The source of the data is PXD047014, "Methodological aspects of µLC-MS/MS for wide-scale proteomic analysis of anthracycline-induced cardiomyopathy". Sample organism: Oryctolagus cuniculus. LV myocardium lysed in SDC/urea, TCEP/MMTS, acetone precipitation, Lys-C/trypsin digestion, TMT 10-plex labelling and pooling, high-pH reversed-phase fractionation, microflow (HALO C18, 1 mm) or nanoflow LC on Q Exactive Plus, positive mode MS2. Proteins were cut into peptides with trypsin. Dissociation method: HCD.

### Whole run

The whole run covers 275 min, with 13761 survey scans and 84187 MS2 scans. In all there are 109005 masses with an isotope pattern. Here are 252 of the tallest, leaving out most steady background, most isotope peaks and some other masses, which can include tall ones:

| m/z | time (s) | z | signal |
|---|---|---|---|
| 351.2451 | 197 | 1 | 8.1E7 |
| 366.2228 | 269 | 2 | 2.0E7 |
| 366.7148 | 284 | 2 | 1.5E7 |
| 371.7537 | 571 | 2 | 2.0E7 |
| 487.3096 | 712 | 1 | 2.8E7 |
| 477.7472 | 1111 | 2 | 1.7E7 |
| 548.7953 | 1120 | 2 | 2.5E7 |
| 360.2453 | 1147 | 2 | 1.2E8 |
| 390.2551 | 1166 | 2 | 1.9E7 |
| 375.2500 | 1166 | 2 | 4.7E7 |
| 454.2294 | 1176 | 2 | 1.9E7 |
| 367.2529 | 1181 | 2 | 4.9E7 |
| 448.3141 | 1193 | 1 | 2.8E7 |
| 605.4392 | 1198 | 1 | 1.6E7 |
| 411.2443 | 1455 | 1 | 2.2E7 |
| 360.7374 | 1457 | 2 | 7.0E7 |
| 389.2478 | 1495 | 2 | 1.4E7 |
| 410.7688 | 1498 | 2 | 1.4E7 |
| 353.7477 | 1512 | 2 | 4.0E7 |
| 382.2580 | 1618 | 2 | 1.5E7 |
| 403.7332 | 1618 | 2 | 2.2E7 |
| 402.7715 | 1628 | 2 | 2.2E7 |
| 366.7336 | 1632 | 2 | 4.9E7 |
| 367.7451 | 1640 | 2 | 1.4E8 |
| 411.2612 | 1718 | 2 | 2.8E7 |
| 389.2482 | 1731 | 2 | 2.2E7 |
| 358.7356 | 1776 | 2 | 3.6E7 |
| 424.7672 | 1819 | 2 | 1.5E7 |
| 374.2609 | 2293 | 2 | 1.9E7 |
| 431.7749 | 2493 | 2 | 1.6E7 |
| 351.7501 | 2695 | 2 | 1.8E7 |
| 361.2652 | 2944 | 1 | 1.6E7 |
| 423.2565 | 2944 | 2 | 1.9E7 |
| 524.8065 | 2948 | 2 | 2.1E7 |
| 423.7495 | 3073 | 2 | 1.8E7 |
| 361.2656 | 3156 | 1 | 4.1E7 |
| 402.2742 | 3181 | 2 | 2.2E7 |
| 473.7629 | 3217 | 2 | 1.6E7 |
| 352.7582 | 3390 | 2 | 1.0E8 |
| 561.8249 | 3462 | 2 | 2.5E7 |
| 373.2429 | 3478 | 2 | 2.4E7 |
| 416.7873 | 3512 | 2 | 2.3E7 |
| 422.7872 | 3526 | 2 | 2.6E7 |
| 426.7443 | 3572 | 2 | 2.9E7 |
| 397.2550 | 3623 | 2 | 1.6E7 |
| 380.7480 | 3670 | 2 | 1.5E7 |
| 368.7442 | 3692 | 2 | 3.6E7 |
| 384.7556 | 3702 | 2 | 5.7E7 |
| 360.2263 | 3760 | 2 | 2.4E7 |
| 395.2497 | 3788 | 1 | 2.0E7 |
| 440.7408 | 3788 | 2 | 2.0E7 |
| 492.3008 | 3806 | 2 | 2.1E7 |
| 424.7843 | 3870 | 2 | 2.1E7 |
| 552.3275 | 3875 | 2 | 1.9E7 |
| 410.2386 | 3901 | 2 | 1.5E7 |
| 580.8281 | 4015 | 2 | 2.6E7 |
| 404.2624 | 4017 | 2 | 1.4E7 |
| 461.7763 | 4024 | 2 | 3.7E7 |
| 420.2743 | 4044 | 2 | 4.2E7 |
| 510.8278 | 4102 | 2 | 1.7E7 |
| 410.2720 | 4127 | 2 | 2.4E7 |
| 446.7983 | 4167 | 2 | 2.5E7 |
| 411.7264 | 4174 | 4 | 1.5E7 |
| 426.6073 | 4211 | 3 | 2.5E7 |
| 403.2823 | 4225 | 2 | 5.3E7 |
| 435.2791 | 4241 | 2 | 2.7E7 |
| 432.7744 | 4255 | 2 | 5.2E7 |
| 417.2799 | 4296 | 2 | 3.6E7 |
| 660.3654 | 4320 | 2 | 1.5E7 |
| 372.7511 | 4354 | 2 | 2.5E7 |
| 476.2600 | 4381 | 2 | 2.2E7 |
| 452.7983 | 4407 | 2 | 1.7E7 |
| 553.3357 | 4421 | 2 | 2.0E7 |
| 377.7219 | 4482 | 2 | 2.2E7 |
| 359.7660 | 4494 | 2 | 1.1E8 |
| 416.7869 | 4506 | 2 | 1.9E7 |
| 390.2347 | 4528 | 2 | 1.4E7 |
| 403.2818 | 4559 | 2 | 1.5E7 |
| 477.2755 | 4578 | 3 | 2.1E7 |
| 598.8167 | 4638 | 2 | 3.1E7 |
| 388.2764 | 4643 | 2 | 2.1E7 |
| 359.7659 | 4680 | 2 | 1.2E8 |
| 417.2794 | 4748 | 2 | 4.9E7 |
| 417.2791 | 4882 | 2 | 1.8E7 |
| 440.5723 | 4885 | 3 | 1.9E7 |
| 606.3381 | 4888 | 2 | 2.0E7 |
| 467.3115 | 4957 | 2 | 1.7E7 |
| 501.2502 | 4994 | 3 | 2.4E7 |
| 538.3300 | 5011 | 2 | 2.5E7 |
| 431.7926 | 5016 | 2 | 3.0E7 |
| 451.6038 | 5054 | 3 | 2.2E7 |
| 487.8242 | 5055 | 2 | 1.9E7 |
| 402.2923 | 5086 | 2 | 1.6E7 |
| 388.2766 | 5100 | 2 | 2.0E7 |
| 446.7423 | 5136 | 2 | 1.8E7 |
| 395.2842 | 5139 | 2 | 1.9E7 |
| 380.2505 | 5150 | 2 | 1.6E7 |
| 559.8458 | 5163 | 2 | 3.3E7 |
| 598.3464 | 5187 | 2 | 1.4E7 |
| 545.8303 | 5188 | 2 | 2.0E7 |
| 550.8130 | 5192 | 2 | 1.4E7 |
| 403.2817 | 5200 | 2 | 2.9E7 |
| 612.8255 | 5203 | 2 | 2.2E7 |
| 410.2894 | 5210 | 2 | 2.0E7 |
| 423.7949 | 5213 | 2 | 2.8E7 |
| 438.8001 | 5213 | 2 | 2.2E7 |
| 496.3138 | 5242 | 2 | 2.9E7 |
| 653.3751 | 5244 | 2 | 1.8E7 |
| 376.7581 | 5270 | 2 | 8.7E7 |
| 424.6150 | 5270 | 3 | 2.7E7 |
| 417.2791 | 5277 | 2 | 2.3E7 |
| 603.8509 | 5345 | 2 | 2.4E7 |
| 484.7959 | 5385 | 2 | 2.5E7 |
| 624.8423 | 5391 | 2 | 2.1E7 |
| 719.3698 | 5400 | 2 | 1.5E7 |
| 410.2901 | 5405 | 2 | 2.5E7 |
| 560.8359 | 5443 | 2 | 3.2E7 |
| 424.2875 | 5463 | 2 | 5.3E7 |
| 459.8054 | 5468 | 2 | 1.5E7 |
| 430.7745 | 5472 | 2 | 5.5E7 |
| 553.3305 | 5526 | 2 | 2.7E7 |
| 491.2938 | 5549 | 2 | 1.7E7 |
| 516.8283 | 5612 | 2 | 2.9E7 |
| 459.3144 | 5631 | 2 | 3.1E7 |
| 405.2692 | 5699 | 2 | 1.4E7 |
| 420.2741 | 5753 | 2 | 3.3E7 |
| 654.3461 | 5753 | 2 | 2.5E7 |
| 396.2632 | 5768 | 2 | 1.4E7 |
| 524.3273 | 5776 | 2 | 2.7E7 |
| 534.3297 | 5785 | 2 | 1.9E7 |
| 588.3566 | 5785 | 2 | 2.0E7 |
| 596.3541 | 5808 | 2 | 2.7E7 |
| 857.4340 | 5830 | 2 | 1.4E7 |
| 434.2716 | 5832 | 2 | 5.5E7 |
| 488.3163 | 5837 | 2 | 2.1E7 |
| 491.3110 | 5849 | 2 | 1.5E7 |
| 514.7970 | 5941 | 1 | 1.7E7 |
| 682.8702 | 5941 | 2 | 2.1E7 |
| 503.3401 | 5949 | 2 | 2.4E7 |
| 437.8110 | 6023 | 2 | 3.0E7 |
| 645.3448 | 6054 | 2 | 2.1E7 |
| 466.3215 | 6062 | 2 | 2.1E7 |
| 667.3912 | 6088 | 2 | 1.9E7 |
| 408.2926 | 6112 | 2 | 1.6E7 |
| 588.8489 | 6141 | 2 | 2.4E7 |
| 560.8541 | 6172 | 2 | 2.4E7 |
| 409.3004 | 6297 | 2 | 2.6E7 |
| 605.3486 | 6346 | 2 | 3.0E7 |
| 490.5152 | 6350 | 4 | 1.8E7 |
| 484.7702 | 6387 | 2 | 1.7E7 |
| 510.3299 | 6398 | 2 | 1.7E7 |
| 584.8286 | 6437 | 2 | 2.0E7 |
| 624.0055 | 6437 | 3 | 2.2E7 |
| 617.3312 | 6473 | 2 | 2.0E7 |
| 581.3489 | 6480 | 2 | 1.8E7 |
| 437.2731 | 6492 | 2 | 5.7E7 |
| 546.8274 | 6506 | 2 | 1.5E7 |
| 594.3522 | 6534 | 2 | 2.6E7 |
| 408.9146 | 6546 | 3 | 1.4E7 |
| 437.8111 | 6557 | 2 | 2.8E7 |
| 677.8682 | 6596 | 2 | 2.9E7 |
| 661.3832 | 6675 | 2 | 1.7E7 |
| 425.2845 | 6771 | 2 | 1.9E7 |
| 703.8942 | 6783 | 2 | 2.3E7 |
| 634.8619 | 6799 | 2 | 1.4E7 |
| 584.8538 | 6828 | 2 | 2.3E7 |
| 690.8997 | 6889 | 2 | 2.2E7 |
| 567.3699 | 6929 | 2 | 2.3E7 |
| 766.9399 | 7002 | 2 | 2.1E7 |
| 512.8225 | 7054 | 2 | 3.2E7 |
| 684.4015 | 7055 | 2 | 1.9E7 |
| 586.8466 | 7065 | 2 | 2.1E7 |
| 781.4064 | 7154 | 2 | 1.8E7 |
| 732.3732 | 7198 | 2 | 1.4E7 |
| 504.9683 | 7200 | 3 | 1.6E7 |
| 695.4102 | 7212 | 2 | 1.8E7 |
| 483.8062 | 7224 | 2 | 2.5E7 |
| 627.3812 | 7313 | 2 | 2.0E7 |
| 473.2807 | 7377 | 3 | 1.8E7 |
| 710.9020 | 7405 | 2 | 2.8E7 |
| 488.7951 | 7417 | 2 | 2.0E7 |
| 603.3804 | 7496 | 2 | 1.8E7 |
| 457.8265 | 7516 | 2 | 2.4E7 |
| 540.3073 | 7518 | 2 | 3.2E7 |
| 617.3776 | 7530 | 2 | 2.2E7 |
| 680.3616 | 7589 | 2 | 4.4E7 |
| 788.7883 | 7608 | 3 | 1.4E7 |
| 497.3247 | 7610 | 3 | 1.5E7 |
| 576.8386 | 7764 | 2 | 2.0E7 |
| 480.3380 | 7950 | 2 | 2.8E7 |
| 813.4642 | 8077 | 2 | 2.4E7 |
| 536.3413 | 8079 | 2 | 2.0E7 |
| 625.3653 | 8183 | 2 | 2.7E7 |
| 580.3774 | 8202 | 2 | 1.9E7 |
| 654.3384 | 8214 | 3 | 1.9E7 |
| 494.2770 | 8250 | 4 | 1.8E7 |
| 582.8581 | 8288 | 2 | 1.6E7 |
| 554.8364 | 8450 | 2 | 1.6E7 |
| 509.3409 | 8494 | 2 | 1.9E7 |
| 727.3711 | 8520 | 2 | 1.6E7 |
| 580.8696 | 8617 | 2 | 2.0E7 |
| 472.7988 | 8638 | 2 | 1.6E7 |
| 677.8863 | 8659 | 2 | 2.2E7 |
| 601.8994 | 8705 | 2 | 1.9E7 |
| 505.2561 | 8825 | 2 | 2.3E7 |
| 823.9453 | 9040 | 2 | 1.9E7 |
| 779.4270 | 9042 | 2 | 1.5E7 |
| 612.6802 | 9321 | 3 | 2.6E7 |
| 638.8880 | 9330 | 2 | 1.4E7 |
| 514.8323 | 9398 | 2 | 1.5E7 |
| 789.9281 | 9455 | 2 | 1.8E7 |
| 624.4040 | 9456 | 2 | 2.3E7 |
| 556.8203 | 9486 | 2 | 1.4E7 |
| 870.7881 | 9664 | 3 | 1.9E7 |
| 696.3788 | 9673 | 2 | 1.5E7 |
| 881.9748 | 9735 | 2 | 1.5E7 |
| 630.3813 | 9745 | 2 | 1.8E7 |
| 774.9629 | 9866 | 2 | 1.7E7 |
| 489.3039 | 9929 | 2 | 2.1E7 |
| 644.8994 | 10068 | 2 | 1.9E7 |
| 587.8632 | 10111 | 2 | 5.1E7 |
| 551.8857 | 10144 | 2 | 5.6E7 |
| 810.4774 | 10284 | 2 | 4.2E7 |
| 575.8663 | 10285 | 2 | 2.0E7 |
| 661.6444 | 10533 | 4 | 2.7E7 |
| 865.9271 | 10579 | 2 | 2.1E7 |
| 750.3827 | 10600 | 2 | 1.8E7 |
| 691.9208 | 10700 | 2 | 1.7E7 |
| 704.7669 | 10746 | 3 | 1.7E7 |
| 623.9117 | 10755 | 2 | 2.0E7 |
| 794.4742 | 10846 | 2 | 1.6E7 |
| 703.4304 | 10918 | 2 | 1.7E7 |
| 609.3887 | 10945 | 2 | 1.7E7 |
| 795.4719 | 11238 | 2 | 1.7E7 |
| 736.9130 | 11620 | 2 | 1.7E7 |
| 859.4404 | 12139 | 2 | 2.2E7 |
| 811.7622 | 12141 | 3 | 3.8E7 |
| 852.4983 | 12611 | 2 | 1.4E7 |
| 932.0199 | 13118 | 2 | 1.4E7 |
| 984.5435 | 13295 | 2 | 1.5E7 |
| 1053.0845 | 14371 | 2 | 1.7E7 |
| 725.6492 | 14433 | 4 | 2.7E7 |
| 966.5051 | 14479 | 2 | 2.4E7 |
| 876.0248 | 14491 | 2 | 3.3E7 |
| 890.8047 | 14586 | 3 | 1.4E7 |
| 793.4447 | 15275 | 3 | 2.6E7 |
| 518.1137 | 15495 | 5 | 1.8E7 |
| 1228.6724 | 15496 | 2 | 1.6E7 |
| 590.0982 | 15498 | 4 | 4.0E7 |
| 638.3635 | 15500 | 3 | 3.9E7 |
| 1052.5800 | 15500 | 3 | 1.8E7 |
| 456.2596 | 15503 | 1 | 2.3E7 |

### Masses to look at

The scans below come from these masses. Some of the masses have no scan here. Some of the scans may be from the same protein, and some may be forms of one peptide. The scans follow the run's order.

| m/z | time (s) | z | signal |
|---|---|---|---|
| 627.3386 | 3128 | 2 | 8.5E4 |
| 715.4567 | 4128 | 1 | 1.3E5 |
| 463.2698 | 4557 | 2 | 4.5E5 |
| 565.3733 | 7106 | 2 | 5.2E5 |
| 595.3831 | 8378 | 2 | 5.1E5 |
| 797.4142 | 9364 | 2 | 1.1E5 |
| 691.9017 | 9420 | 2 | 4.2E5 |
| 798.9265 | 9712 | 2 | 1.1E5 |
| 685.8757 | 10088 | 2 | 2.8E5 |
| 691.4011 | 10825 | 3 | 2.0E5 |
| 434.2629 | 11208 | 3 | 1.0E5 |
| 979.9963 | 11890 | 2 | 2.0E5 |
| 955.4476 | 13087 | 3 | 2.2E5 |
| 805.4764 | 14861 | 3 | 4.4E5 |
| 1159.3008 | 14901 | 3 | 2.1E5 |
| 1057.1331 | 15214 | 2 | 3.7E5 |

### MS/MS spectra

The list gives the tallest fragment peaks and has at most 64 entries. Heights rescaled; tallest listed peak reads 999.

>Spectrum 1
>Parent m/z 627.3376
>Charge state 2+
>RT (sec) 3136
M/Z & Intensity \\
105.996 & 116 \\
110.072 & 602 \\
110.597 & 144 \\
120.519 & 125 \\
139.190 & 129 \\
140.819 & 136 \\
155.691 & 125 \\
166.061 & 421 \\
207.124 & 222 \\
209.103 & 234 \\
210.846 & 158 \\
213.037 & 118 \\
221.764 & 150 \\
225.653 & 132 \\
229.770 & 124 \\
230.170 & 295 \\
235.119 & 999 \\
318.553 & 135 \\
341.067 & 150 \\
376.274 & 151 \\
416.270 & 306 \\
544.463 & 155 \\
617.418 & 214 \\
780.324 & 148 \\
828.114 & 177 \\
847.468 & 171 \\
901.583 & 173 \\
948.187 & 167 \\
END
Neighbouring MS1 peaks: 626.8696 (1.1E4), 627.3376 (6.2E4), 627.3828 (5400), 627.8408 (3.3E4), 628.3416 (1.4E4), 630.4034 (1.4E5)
Hits: unassigned

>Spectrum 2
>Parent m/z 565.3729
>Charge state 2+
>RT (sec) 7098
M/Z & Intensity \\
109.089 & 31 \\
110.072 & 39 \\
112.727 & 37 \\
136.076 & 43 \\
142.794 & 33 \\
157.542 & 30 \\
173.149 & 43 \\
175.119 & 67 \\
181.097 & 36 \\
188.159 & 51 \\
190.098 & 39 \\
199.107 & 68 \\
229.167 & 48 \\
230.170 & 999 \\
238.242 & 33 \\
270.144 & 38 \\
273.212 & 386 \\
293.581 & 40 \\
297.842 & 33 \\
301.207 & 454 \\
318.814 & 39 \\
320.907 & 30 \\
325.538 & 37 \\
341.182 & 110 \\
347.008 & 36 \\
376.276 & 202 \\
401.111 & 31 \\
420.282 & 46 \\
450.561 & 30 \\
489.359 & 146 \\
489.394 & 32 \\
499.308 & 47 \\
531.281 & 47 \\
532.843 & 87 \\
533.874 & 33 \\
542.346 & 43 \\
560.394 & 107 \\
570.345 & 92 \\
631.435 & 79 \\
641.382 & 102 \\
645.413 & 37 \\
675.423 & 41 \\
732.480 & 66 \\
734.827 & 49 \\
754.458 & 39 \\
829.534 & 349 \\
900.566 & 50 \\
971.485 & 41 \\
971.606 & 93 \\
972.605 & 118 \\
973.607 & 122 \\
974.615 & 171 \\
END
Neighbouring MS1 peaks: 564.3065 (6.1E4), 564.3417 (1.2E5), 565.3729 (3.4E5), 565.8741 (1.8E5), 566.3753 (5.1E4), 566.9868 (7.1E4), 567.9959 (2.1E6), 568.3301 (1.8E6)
Hits:
1. (+229.16)-APTAALK(+229.16) [near certain]
Source protein: Vitamin D-binding protein (GC, P53789)
Marked peaks: 376.276: y1 +K(+229.16), 489.359: y2 +L, 560.394: y3 +A, 631.435: y4 +A, 732.480: y5 +T, 829.534: y6 +P, 301.207: b1 +(+229.16)-A, 499.308: b3 +PT, 570.345: b4 +A, 641.382: b5 +A, 273.212: a1, 542.346: a4, 181.097: int. PT-H2O, 199.107: int. PT, 270.144: int. PTA, 341.182: int. PTAA, 230.170: cleaved tag

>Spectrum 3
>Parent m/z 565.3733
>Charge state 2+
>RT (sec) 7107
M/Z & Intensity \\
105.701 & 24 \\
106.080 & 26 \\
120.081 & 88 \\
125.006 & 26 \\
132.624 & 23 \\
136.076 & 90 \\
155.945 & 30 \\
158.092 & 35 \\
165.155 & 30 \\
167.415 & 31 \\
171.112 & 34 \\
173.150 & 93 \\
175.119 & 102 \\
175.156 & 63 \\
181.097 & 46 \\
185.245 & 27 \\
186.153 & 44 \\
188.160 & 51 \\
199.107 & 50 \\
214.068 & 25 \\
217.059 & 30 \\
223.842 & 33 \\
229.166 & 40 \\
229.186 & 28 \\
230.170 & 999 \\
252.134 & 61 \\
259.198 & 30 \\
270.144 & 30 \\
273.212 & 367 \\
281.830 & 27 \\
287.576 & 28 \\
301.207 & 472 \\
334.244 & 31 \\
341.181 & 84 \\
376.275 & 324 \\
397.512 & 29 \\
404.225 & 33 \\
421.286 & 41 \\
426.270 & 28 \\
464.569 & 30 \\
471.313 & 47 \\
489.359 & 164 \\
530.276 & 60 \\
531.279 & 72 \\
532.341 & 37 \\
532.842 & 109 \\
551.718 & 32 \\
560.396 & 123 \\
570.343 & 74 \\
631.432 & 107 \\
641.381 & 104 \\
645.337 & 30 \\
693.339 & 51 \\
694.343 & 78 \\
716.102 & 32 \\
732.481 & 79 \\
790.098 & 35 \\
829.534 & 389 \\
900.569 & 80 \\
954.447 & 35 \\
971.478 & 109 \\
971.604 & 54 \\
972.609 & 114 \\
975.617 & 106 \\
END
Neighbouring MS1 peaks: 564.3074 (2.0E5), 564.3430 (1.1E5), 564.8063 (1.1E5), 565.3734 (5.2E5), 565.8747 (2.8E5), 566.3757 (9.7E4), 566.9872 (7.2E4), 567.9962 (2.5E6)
Same precursor as scan 2 and at about the same time. The peaks in common include that scan's b4, b5, y1, y2, y3, y4, y5 and y6.
Hits:
1. (+229.16)-APTAALK(+229.16) [near certain]
Source protein: Vitamin D-binding protein (GC, P53789)
Marked peaks: 376.275: y1 +K(+229.16), 489.359: y2 +L, 560.396: y3 +A, 631.432: y4 +A, 732.481: y5 +T, 829.534: y6 +P, 301.207: b1 +(+229.16)-A, 570.343: b4 +PTA, 641.381: b5 +A, 273.212: a1, 471.313: a3, 252.134: int. PTA-H2O, 270.144: int. PTA, 341.181: int. PTAA, 230.170: cleaved tag

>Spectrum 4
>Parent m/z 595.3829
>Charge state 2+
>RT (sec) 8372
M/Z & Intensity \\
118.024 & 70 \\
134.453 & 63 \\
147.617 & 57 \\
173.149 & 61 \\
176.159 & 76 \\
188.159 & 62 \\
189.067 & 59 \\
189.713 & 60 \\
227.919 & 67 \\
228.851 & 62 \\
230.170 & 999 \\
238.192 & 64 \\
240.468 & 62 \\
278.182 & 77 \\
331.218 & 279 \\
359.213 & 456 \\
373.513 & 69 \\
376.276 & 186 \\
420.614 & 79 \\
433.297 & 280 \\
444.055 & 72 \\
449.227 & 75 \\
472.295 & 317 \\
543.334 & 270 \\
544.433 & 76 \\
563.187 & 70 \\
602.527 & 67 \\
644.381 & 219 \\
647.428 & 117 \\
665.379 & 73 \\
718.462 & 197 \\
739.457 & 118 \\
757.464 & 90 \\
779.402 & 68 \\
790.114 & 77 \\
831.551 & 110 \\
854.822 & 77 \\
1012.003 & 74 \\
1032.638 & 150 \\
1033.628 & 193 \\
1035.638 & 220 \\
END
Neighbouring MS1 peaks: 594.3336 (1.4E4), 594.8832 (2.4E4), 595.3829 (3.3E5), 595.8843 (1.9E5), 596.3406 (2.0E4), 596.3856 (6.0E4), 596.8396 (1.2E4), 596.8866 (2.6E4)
Hits:
1. (+229.16)-ELATLGK(+229.16) [very likely]
Source protein: a variant or close relative of Vitamin D-binding protein (GC, P53789)
Marked peaks: 376.276: y1 +K(+229.16), 433.297: y2 +G, 647.428: y4 +TL, 718.462: y5 +A, 831.551: y6 +L, 359.213: b1 +(+229.16)-E, 472.295: b2 +L, 543.334: b3 +A, 644.381: b4 +T, 757.464: b5 +L, 739.457: b5-H2O, 331.218: a1, 230.170: cleaved tag

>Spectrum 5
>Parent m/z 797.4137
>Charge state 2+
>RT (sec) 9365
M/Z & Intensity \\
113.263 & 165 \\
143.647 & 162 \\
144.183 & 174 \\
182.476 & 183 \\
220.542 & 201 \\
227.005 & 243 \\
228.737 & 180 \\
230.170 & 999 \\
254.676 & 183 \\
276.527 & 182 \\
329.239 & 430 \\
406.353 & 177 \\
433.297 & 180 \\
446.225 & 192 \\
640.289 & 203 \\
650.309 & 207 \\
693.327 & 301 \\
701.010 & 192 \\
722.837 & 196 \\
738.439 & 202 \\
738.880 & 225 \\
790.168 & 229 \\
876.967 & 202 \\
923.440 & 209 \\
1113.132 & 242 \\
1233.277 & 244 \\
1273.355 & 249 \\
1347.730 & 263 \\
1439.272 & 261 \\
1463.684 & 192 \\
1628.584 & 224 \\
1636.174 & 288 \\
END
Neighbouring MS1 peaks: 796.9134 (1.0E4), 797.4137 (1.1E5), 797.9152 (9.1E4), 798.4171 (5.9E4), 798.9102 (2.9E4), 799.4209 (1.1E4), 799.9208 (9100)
Hits:
1. (+229.16)-VC(+45.99)SQYAAYGK(+229.16) [very likely]
Source protein: Vitamin D-binding protein (GC, P53789)
Marked peaks: 433.297: y2 +GK(+229.16), 738.439: y5 +AAY, 329.239: b1 +(+229.16)-V, 693.327: b4 +C(+45.99)SQ, 230.170: cleaved tag

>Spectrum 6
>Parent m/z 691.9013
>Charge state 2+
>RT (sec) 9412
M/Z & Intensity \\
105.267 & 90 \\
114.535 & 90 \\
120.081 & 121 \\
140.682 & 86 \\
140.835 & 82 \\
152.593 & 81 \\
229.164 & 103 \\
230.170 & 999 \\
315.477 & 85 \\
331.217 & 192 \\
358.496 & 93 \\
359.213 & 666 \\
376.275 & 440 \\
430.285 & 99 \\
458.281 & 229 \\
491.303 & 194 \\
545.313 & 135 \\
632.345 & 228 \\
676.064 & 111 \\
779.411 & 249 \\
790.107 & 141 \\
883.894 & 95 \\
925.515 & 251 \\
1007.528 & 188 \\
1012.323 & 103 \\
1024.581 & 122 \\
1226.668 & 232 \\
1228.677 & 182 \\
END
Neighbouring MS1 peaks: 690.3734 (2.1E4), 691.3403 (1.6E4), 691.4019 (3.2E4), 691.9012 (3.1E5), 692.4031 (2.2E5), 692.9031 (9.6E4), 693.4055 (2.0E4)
Hits:
1. (+229.16)-EVSSFIDK(+229.16) [near certain]
Source protein: Vitamin D-binding protein (GC, P53789)
Marked peaks: 376.275: y1 +K(+229.16), 491.303: y2 +D, 925.515: y6, 1024.581: y7 +V, 359.213: b1 +(+229.16)-E, 458.281: b2 +V, 545.313: b3 +S, 632.345: b4 +S, 779.411: b5 +F, 1007.528: b7 +ID, 331.217: a1, 430.285: a2, 120.081: immonium F, 230.170: cleaved tag

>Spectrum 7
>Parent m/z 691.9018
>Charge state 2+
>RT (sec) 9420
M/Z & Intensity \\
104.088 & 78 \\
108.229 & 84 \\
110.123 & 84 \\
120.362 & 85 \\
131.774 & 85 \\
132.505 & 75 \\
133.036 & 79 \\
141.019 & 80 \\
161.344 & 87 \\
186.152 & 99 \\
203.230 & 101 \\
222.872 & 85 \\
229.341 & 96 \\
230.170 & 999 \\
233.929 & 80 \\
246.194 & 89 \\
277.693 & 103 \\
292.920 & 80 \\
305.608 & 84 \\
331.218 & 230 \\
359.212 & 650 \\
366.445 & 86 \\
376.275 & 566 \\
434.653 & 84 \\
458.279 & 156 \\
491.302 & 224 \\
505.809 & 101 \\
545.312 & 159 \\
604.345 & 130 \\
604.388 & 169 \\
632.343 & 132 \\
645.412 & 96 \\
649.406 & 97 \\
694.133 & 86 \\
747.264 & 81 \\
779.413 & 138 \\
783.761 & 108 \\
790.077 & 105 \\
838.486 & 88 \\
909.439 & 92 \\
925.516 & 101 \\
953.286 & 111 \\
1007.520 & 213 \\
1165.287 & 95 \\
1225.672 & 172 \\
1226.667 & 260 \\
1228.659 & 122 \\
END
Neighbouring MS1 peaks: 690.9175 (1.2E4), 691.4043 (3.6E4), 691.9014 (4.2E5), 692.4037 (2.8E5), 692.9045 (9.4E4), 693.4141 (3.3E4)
Same precursor as scan 6 and at about the same time. Shared peaks include that scan's b2, b3, b4, b5, b7, y1, y2 and y6.
Hits:
1. (+229.16)-EVSSFIDK(+229.16) [near certain]
Source protein: Vitamin D-binding protein (GC, P53789)
Marked peaks: 376.275: y1 +K(+229.16), 491.302: y2 +D, 604.388: y3 +I, 838.486: y5 +SF, 925.516: y6 +S, 359.212: b1 +(+229.16)-E, 458.279: b2 +V, 545.312: b3 +S, 632.343: b4 +S, 779.413: b5 +F, 1007.520: b7 +ID, 331.218: a1, 604.345: a4, 230.170: cleaved tag

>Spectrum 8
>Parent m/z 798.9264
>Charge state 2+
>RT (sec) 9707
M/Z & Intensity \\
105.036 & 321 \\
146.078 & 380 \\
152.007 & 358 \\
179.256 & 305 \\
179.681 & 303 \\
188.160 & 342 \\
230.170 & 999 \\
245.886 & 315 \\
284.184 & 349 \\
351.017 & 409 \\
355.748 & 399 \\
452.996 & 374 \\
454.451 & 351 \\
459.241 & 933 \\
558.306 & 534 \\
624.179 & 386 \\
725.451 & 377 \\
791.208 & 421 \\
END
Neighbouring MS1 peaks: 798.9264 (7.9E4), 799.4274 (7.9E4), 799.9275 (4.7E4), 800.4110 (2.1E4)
Hits:
1. (+229.16)-NDVSWNFEK(+229.16) [very likely]
Source protein: Glutathione peroxidase (GPX1, G1SPZ7)
Marked peaks: 459.241: b2 +(+229.16)-ND, 558.306: b3 +V, 230.170: cleaved tag

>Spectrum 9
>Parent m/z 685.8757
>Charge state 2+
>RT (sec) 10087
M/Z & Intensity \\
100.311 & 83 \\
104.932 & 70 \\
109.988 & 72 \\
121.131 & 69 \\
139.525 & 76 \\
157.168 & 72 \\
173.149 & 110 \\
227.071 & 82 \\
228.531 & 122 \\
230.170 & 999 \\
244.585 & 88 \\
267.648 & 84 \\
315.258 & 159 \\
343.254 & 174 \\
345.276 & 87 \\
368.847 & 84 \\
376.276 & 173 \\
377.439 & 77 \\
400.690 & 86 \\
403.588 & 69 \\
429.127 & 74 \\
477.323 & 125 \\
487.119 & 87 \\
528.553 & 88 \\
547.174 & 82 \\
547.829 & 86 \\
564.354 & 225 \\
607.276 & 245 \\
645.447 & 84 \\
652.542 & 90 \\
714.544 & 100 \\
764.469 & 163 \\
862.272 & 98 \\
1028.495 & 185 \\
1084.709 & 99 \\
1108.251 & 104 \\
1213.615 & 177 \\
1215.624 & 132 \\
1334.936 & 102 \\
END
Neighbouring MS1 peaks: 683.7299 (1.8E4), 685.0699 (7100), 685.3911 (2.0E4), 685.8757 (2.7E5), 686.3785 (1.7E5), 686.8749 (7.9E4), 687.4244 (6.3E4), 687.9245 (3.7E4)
Hits:
1. (+229.16)-IC(+45.99)DSLSTK(+229.16) [near certain]
Source protein: a variant or close relative of Vitamin D-binding protein (GC, P53789)
Marked peaks: 376.276: y1 +K(+229.16), 477.323: y2 +T, 564.354: y3 +S, 764.469: y5 +SL, 1028.495: y7 +C(+45.99)D, 343.254: b1 +(+229.16)-I, 607.276: b3 +C(+45.99)D, 315.258: a1, 230.170: cleaved tag

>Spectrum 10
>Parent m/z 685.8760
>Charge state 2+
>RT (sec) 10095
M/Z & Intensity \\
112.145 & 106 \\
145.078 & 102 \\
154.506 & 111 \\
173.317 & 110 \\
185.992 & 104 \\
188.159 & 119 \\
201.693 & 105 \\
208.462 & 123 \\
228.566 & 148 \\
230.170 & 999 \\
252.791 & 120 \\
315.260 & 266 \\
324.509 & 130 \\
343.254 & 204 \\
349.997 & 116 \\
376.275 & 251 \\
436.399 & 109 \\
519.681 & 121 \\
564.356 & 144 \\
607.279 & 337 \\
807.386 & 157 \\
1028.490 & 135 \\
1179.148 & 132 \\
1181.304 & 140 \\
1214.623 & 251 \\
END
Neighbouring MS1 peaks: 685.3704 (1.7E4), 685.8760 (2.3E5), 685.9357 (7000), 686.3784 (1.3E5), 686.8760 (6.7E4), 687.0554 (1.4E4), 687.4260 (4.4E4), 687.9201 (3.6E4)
Same precursor as scan 9 and at about the same time. Shared peaks include that scan's b1, b3, y1, y3 and y7.
Hits:
1. (+229.16)-IC(+45.99)DSLSTK(+229.16) [very likely]
Source protein: a variant or close relative of Vitamin D-binding protein (GC, P53789)
Marked peaks: 376.275: y1 +K(+229.16), 564.356: y3 +ST, 1028.490: y7, 343.254: b1 +(+229.16)-I, 607.279: b3 +C(+45.99)D, 807.386: b5 +SL, 315.260: a1, 230.170: cleaved tag

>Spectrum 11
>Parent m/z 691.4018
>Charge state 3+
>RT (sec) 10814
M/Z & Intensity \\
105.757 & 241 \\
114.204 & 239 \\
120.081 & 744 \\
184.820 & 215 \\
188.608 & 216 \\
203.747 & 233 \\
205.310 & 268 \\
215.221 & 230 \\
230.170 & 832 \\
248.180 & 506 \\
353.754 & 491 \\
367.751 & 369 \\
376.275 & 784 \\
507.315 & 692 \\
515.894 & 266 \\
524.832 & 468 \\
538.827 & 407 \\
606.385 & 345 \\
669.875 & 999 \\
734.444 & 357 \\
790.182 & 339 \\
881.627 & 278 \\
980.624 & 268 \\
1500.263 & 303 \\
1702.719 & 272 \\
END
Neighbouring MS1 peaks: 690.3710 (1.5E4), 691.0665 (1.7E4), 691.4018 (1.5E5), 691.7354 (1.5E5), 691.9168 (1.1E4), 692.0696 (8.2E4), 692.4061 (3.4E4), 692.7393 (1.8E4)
Hits:
1. (+229.16)-K(+229.16)FPSGTFDQVMK(+229.16) [near certain]
Source protein: Vitamin D-binding protein (GC, P53789)
Marked peaks: 376.275: y1 +K(+229.16), 507.315: y2 +M, 606.385: y3 +V, 734.444: y4 +Q, 367.751: b2²⁺ +(+229.16)-K(+229.16)F, 538.827: b6²⁺, 669.875: b8²⁺ +FD, 120.081: immonium F, 230.170: cleaved tag

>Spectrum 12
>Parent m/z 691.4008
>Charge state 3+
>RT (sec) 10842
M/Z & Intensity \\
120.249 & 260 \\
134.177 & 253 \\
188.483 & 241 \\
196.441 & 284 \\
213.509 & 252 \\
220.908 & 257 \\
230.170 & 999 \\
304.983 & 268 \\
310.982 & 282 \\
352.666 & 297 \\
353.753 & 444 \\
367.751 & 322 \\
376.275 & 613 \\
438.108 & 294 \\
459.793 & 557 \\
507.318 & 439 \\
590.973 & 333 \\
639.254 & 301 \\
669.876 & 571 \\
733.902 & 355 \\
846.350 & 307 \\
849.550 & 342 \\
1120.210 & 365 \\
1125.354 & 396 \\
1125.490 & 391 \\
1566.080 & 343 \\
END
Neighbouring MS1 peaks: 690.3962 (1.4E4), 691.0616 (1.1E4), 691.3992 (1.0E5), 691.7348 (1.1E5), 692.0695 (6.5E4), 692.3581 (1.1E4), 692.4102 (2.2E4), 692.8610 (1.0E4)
Same precursor as scan 11 and at about the same time. The peaks in common include scan 11's b2²⁺, b8²⁺, y1 and y2.
Hits:
1. (+229.16)-K(+229.16)FPSGTFDQVMK(+229.16) [near certain]
Source protein: Vitamin D-binding protein (GC, P53789)
Marked peaks: 376.275: y1 +K(+229.16), 507.318: y2 +M, 367.751: b2²⁺ +(+229.16)-K(+229.16)F, 459.793: b4²⁺ +PS, 669.876: b8²⁺, 733.902: b9²⁺ +Q, 230.170: cleaved tag

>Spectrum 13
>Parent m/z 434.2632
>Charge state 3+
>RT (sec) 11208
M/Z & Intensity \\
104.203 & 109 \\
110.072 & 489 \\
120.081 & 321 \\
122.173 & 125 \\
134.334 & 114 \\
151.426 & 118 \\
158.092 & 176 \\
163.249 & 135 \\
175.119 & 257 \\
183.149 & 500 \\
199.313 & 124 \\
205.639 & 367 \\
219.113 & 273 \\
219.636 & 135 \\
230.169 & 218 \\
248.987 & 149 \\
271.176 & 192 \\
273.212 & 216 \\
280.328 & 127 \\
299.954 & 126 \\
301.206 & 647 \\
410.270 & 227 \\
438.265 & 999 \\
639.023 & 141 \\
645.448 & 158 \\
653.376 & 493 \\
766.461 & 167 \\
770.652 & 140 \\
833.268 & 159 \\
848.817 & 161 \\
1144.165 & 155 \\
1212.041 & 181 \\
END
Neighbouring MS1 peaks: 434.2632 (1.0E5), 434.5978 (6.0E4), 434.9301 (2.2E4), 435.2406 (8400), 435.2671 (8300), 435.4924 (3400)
Hits:
1. (+229.16)-AHPLFAFLR [near certain]
Source protein: Glutathione peroxidase (GPX1, G1SPZ7)
Marked peaks: 175.119: y1 +R, 653.376: y5, 766.461: y6 +L, 301.206: b1 +(+229.16)-A, 438.265: b2 +H, 219.636: b2²⁺, 158.092: y1-NH3, 271.176: y2-NH3, 273.212: a1, 410.270: a2, 219.113: int. FA, 110.072: immonium H, 120.081: immonium F, 230.169: cleaved tag

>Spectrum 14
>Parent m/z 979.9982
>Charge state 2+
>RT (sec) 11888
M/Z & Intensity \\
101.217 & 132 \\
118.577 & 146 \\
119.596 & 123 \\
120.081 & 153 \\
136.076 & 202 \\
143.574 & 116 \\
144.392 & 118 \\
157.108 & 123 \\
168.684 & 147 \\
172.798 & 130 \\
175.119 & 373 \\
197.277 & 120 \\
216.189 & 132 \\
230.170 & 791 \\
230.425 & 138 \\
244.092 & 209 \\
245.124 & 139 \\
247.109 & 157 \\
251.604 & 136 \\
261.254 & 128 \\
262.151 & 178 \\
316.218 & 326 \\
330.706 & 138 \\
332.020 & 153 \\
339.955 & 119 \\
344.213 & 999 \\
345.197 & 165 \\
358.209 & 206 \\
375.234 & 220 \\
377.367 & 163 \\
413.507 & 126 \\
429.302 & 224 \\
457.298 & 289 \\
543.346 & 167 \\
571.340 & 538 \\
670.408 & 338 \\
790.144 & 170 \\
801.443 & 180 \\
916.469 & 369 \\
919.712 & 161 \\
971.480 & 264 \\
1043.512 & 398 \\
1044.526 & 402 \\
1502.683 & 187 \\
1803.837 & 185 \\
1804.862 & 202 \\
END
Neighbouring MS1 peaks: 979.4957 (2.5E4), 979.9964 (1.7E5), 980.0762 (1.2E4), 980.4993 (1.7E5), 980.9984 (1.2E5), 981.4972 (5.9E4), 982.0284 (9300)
Hits:
1. (+229.16)-NINVMDQYTFELSR [near certain]
Source protein: Vitamin D-binding protein (GC, P53789)
Marked peaks: 175.119: y1 +R, 262.151: y2 +S, 375.234: y3 +L, 1043.512: y8, 1502.683: y12, 344.213: b1 +(+229.16)-N, 457.298: b2 +I, 571.340: b3 +N, 670.408: b4 +V, 801.443: b5 +M, 916.469: b6 +D, 1044.526: b7 +Q, 157.108: y1-H2O, 245.124: y2-NH3, 358.209: y3-NH3, 316.218: a1, 429.302: a2, 543.346: a3, 971.480: parent-NH3²⁺, 244.092: int. DQ, 120.081: immonium F, 136.076: immonium Y, 230.170: cleaved tag

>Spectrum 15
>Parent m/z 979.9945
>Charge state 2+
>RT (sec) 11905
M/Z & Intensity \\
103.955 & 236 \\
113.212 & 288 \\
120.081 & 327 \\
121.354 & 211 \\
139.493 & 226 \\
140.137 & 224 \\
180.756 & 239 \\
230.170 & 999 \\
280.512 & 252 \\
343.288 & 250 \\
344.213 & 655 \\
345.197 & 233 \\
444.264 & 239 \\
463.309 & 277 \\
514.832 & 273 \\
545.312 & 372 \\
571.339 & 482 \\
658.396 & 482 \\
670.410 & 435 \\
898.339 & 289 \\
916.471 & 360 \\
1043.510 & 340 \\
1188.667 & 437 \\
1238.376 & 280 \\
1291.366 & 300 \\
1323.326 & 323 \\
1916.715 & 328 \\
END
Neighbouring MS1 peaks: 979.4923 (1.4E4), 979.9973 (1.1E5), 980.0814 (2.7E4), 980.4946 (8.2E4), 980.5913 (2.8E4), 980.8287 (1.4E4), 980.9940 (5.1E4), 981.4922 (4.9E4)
Same precursor as scan 14 and at about the same time. Shared peaks include that scan's b1, b3, b4, b6 and y8.
Hits:
1. (+229.16)-NINVMDQYTFELSR [very likely]
Source protein: Vitamin D-binding protein (GC, P53789)
Marked peaks: 1043.510: y8, 344.213: b1 +(+229.16)-N, 571.339: b3 +IN, 670.410: b4 +V, 916.471: b6 +MD, 120.081: immonium F, 230.170: cleaved tag

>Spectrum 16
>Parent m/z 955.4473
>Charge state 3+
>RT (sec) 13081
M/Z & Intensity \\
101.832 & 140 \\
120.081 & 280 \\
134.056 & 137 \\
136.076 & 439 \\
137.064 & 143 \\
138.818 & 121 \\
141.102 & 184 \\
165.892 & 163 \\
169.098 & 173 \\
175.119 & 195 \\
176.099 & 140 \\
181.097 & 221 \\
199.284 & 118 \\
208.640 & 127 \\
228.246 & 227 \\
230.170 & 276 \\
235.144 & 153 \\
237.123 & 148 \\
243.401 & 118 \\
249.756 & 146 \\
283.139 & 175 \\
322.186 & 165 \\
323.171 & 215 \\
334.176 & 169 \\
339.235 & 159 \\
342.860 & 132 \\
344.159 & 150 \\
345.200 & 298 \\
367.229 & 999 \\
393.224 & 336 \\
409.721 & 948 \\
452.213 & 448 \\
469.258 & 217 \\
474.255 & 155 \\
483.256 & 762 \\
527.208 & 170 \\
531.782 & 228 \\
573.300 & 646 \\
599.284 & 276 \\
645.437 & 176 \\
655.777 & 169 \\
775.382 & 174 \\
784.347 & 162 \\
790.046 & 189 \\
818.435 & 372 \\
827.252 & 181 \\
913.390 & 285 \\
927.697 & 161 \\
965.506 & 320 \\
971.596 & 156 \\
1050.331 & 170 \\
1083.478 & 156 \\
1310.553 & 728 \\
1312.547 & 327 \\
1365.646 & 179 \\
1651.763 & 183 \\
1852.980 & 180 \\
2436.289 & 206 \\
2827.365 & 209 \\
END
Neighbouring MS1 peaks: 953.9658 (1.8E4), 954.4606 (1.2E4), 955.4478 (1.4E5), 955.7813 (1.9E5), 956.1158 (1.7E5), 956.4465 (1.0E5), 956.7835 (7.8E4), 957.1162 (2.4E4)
Hits:
1. (+229.16)-HPPQEFPTYVEPANDEIC(+45.99)EAFR [near certain]
Source protein: Vitamin D-binding protein (GC, P53789)
Marked peaks: 175.119: y1 +R, 322.186: y2 +F, 393.224: y3 +A, 784.347: y6 +IC(+45.99)E, 913.390: y7 +E, 1310.553: y11, 655.777: y11²⁺, 367.229: b1 +(+229.16)-H, 345.200: b4²⁺ +PPQ, 818.435: b5 +E, 409.721: b5²⁺, 965.506: b6 +F, 483.256: b6²⁺, 531.782: b7²⁺ +P, 474.255: b6-H2O²⁺, 573.300: b8-H2O²⁺, 339.235: a1, 141.102: int. PA-CO, 169.098: int. PA, 283.139: int. PAN, 323.171: int. PPQ, 452.213: int. PPQE, 527.208: int. PANDE, 599.284: int. PPQEF, 120.081: immonium F, 136.076: immonium Y, 230.170: cleaved tag

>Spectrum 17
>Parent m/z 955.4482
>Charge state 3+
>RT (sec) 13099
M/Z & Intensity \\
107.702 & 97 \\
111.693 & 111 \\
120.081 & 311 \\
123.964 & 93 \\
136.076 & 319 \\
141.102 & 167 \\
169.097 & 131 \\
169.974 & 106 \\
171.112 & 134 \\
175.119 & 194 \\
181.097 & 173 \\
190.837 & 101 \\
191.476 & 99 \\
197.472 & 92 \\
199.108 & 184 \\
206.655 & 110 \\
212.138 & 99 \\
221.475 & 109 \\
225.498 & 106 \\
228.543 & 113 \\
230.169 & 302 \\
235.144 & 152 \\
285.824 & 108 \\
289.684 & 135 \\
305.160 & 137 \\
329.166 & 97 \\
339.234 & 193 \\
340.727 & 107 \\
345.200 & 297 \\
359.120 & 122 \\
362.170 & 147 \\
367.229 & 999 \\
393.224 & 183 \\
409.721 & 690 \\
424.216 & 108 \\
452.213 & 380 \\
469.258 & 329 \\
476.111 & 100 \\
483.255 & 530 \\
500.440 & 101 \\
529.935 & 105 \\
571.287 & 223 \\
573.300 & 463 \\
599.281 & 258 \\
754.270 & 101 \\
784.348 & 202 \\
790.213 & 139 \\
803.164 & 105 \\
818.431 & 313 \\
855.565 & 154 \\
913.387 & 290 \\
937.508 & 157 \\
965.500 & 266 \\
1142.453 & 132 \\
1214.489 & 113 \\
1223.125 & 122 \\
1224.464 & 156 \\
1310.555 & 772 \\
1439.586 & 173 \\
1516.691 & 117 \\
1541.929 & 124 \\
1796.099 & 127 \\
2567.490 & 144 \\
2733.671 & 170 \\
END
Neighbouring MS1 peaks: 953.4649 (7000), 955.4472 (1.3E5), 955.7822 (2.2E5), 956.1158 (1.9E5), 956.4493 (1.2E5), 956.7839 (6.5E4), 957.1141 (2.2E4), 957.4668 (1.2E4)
The same precursor as scan 16 and at about the same time. The peaks in common include scan 16's b5²⁺, b6, b6²⁺, y1, y3, y6, y7 and y11.
Hits:
1. (+229.16)-HPPQEFPTYVEPANDEIC(+45.99)EAFR [near certain]
Source protein: Vitamin D-binding protein (GC, P53789)
Marked peaks: 175.119: y1 +R, 393.224: y3 +AF, 784.348: y6 +IC(+45.99)E, 913.387: y7 +E, 1142.453: y9 +ND, 1310.555: y11 +PA, 1439.586: y12 +E, 367.229: b1 +(+229.16)-H, 345.200: b4²⁺ +PPQ, 818.431: b5 +E, 409.721: b5²⁺, 965.500: b6 +F, 483.255: b6²⁺, 305.160: y2-NH3, 573.300: b8-H2O²⁺, 339.234: a1, 937.508: a6, 141.102: int. PA-CO, 169.097: int. PA, 171.112: int. PT-CO, 181.097: int. PT-H2O, 199.108: int. PT, 359.120: int. NDE, 362.170: int. PTY, 452.213: int. PPQE, 599.281: int. PPQEF, 120.081: immonium F, 136.076: immonium Y, 230.169: cleaved tag

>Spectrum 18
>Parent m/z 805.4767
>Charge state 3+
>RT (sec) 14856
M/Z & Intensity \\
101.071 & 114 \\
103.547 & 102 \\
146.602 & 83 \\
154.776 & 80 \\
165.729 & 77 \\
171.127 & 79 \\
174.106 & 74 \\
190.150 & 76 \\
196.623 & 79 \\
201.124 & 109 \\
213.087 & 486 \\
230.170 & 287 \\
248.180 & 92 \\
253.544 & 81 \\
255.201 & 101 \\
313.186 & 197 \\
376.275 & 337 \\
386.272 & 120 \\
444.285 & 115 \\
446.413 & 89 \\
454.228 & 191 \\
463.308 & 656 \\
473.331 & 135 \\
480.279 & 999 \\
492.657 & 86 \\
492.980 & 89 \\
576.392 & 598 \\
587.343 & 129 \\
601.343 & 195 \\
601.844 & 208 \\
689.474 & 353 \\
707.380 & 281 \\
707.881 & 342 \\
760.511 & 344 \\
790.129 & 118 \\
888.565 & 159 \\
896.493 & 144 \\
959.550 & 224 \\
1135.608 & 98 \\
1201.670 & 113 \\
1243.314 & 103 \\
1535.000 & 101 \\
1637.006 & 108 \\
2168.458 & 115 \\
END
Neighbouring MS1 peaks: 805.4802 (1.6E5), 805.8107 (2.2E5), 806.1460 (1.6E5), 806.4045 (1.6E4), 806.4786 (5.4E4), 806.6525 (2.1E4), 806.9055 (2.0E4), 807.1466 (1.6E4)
Hits:
1. (+229.16)-RFPTIDIEPDIQALLSK(+229.16) [near certain]
Source protein: Glutathione peroxidase (GPX1, G1SPZ7)
Marked peaks: 376.275: y1 +K(+229.16), 463.308: y2 +S, 576.392: y3 +L, 689.474: y4 +L, 760.511: y5 +A, 888.565: y6 +Q, 386.272: b1 +(+229.16)-R, 959.550: b6, 480.279: b6²⁺, 1201.670: b8 +IE, 601.343: b8²⁺, 707.380: b10²⁺ +PD, 201.124: int. LS, 213.087: int. PD, 313.186: int. IQA, 454.228: int. PDIQ, 101.071: immonium Q, 230.170: cleaved tag, 601.844: b8²⁺ iso1, 707.881: b10²⁺ iso1

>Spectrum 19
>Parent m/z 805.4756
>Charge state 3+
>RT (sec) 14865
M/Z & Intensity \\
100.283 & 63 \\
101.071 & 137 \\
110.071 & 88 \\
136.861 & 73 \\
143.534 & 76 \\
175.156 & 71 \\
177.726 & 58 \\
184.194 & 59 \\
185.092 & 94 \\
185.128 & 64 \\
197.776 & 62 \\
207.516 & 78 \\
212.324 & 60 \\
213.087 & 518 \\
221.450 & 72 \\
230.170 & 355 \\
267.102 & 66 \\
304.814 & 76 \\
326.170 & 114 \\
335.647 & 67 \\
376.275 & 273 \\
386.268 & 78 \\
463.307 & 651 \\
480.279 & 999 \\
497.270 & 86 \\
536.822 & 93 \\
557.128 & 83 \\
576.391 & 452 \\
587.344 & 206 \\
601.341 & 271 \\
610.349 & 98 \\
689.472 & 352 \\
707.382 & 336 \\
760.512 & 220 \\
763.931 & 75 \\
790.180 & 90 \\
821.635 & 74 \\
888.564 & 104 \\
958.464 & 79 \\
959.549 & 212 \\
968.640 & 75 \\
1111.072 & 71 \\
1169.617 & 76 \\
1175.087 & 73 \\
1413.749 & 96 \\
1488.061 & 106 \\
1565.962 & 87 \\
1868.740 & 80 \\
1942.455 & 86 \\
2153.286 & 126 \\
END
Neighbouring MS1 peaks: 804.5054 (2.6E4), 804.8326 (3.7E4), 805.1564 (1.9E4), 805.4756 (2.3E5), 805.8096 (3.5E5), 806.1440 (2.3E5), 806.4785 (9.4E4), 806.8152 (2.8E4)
The same precursor as scan 18 and at about the same time. Shared peaks include that scan's b8²⁺, b10²⁺, y1, y2, y3, y4, y5 and y6.
Hits:
1. (+229.16)-RFPTIDIEPDIQALLSK(+229.16) [near certain]
Source protein: Glutathione peroxidase (GPX1, G1SPZ7)
Marked peaks: 376.275: y1 +K(+229.16), 463.307: y2 +S, 576.391: y3 +L, 689.472: y4 +L, 760.512: y5 +A, 888.564: y6 +Q, 386.268: b1 +(+229.16)-R, 959.549: b6, 480.279: b6²⁺, 536.822: b7²⁺ +I, 601.341: b8²⁺ +E, 1413.749: b10 +PD, 707.382: b10²⁺, 763.931: b11²⁺ +I, 185.092: int. PD-CO, 185.128: int. AL, 213.087: int. PD, 326.170: int. PDI, 101.071: immonium Q, 230.170: cleaved tag

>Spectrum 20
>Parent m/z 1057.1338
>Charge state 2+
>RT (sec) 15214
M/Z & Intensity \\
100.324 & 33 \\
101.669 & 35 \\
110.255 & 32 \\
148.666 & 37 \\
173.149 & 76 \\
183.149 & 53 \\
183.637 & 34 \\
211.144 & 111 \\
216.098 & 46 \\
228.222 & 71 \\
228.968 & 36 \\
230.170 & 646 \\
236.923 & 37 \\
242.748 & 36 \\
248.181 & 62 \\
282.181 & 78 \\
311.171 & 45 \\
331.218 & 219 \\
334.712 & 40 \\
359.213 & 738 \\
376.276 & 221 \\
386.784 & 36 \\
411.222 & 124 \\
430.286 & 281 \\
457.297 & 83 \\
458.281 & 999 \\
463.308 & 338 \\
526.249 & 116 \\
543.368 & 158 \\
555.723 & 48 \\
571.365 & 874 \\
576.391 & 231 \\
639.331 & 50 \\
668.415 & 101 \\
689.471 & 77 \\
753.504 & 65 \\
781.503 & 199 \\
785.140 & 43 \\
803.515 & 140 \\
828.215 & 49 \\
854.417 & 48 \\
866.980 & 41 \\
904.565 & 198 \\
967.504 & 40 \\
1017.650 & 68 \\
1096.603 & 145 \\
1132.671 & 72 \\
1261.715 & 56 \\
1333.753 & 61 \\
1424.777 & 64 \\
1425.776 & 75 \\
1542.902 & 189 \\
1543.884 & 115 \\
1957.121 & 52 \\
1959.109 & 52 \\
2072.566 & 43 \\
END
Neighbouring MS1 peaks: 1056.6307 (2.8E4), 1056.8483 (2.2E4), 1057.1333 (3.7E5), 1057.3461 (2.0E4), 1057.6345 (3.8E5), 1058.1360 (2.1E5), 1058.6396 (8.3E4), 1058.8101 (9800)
Hits:
1. (+229.16)-EVLPLAEDITNILSK(+229.16) [near certain]
Source protein: Vitamin D-binding protein (GC, P53789)
Marked peaks: 376.276: y1 +K(+229.16), 463.308: y2 +S, 576.391: y3 +L, 689.471: y4 +I, 803.515: y5 +N, 904.565: y6 +T, 1017.650: y7 +I, 1132.671: y8 +D, 1261.715: y9 +E, 1542.902: y12 +PLA, 359.213: b1 +(+229.16)-E, 458.281: b2 +V, 571.365: b3 +L, 668.415: b4 +P, 781.503: b5 +L, 1096.603: b8 +AED, 1424.777: b11 +ITN, 331.218: a1, 430.286: a2, 543.368: a3, 753.504: a5, 183.149: int. LP-CO, 211.144: int. LP, 216.098: int. TN, 282.181: int. PLA, 411.222: int. PLAE, 526.249: int. PLAED, 639.331: int. PLAEDI, 230.170: cleaved tag, 1425.776: b11 iso1

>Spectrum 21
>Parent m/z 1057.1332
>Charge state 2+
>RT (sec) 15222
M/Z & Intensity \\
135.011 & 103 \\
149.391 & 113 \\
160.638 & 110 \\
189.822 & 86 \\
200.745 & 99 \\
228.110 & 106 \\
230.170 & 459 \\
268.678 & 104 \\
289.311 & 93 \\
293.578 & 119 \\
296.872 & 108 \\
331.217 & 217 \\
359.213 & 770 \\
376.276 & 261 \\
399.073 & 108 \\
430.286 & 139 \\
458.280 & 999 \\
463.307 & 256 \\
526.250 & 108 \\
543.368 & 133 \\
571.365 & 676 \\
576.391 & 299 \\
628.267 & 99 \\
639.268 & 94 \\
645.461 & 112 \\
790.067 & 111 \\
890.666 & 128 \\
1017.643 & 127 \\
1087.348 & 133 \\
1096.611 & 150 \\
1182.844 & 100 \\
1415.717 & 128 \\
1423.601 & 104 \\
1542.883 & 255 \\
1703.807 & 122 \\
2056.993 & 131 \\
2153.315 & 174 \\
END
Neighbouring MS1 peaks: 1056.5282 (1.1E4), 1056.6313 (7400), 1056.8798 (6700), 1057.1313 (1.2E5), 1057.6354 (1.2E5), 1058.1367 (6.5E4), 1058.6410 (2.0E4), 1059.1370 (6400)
The same precursor as scan 20 and at about the same time. Shared peaks include that scan's b2, b3, b8, y1, y2, y3, y7 and y12.
Hits:
1. (+229.16)-EVLPLAEDITNILSK(+229.16) [near certain]
Source protein: Vitamin D-binding protein (GC, P53789)
Marked peaks: 376.276: y1 +K(+229.16), 463.307: y2 +S, 576.391: y3 +L, 1017.643: y7, 1542.883: y12, 359.213: b1 +(+229.16)-E, 458.280: b2 +V, 571.365: b3 +L, 1096.611: b8, 331.217: a1, 430.286: a2, 543.368: a3, 526.250: int. PLAED, 230.170: cleaved tag

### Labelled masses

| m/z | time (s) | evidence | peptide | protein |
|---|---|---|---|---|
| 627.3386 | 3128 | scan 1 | not assigned | - |
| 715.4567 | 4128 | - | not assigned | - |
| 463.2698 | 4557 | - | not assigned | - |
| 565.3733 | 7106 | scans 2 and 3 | (+229.16)-APTAALK(+229.16) | GC |
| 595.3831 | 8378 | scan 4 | (+229.16)-ELATLGK(+229.16) | a variant or close relative of GC |
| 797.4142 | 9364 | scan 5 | (+229.16)-VC(+45.99)SQYAAYGK(+229.16) | GC |
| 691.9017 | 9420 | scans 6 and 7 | (+229.16)-EVSSFIDK(+229.16) | GC |
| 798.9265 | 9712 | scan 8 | (+229.16)-NDVSWNFEK(+229.16) | GPX1 |
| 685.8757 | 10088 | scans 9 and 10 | (+229.16)-IC(+45.99)DSLSTK(+229.16) | a variant or close relative of GC |
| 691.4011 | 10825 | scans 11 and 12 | (+229.16)-K(+229.16)FPSGTFDQVMK(+229.16) | GC |
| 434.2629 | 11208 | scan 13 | (+229.16)-AHPLFAFLR | GPX1 |
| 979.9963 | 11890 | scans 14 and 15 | (+229.16)-NINVMDQYTFELSR | GC |
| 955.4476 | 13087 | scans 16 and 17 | (+229.16)-HPPQEFPTYVEPANDEIC(+45.99)EAFR | GC |
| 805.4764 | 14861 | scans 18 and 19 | (+229.16)-RFPTIDIEPDIQALLSK(+229.16) | GPX1 |
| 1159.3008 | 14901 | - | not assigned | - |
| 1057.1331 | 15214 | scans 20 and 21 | (+229.16)-EVLPLAEDITNILSK(+229.16) | GC |

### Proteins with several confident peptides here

- Scans 2, 3, 4, 5, 6, 7, 9, 10, 11, 12, 14, 15, 16, 17, 20 and 21: 9 peptides of Vitamin D-binding protein (GC, P53789) or of its close relatives.
- Scans 8, 13, 18 and 19: 3 peptides of Glutathione peroxidase (GPX1, G1SPZ7). These scans cover residues 119-127, 155-163 and 179-195 of its 200 residues.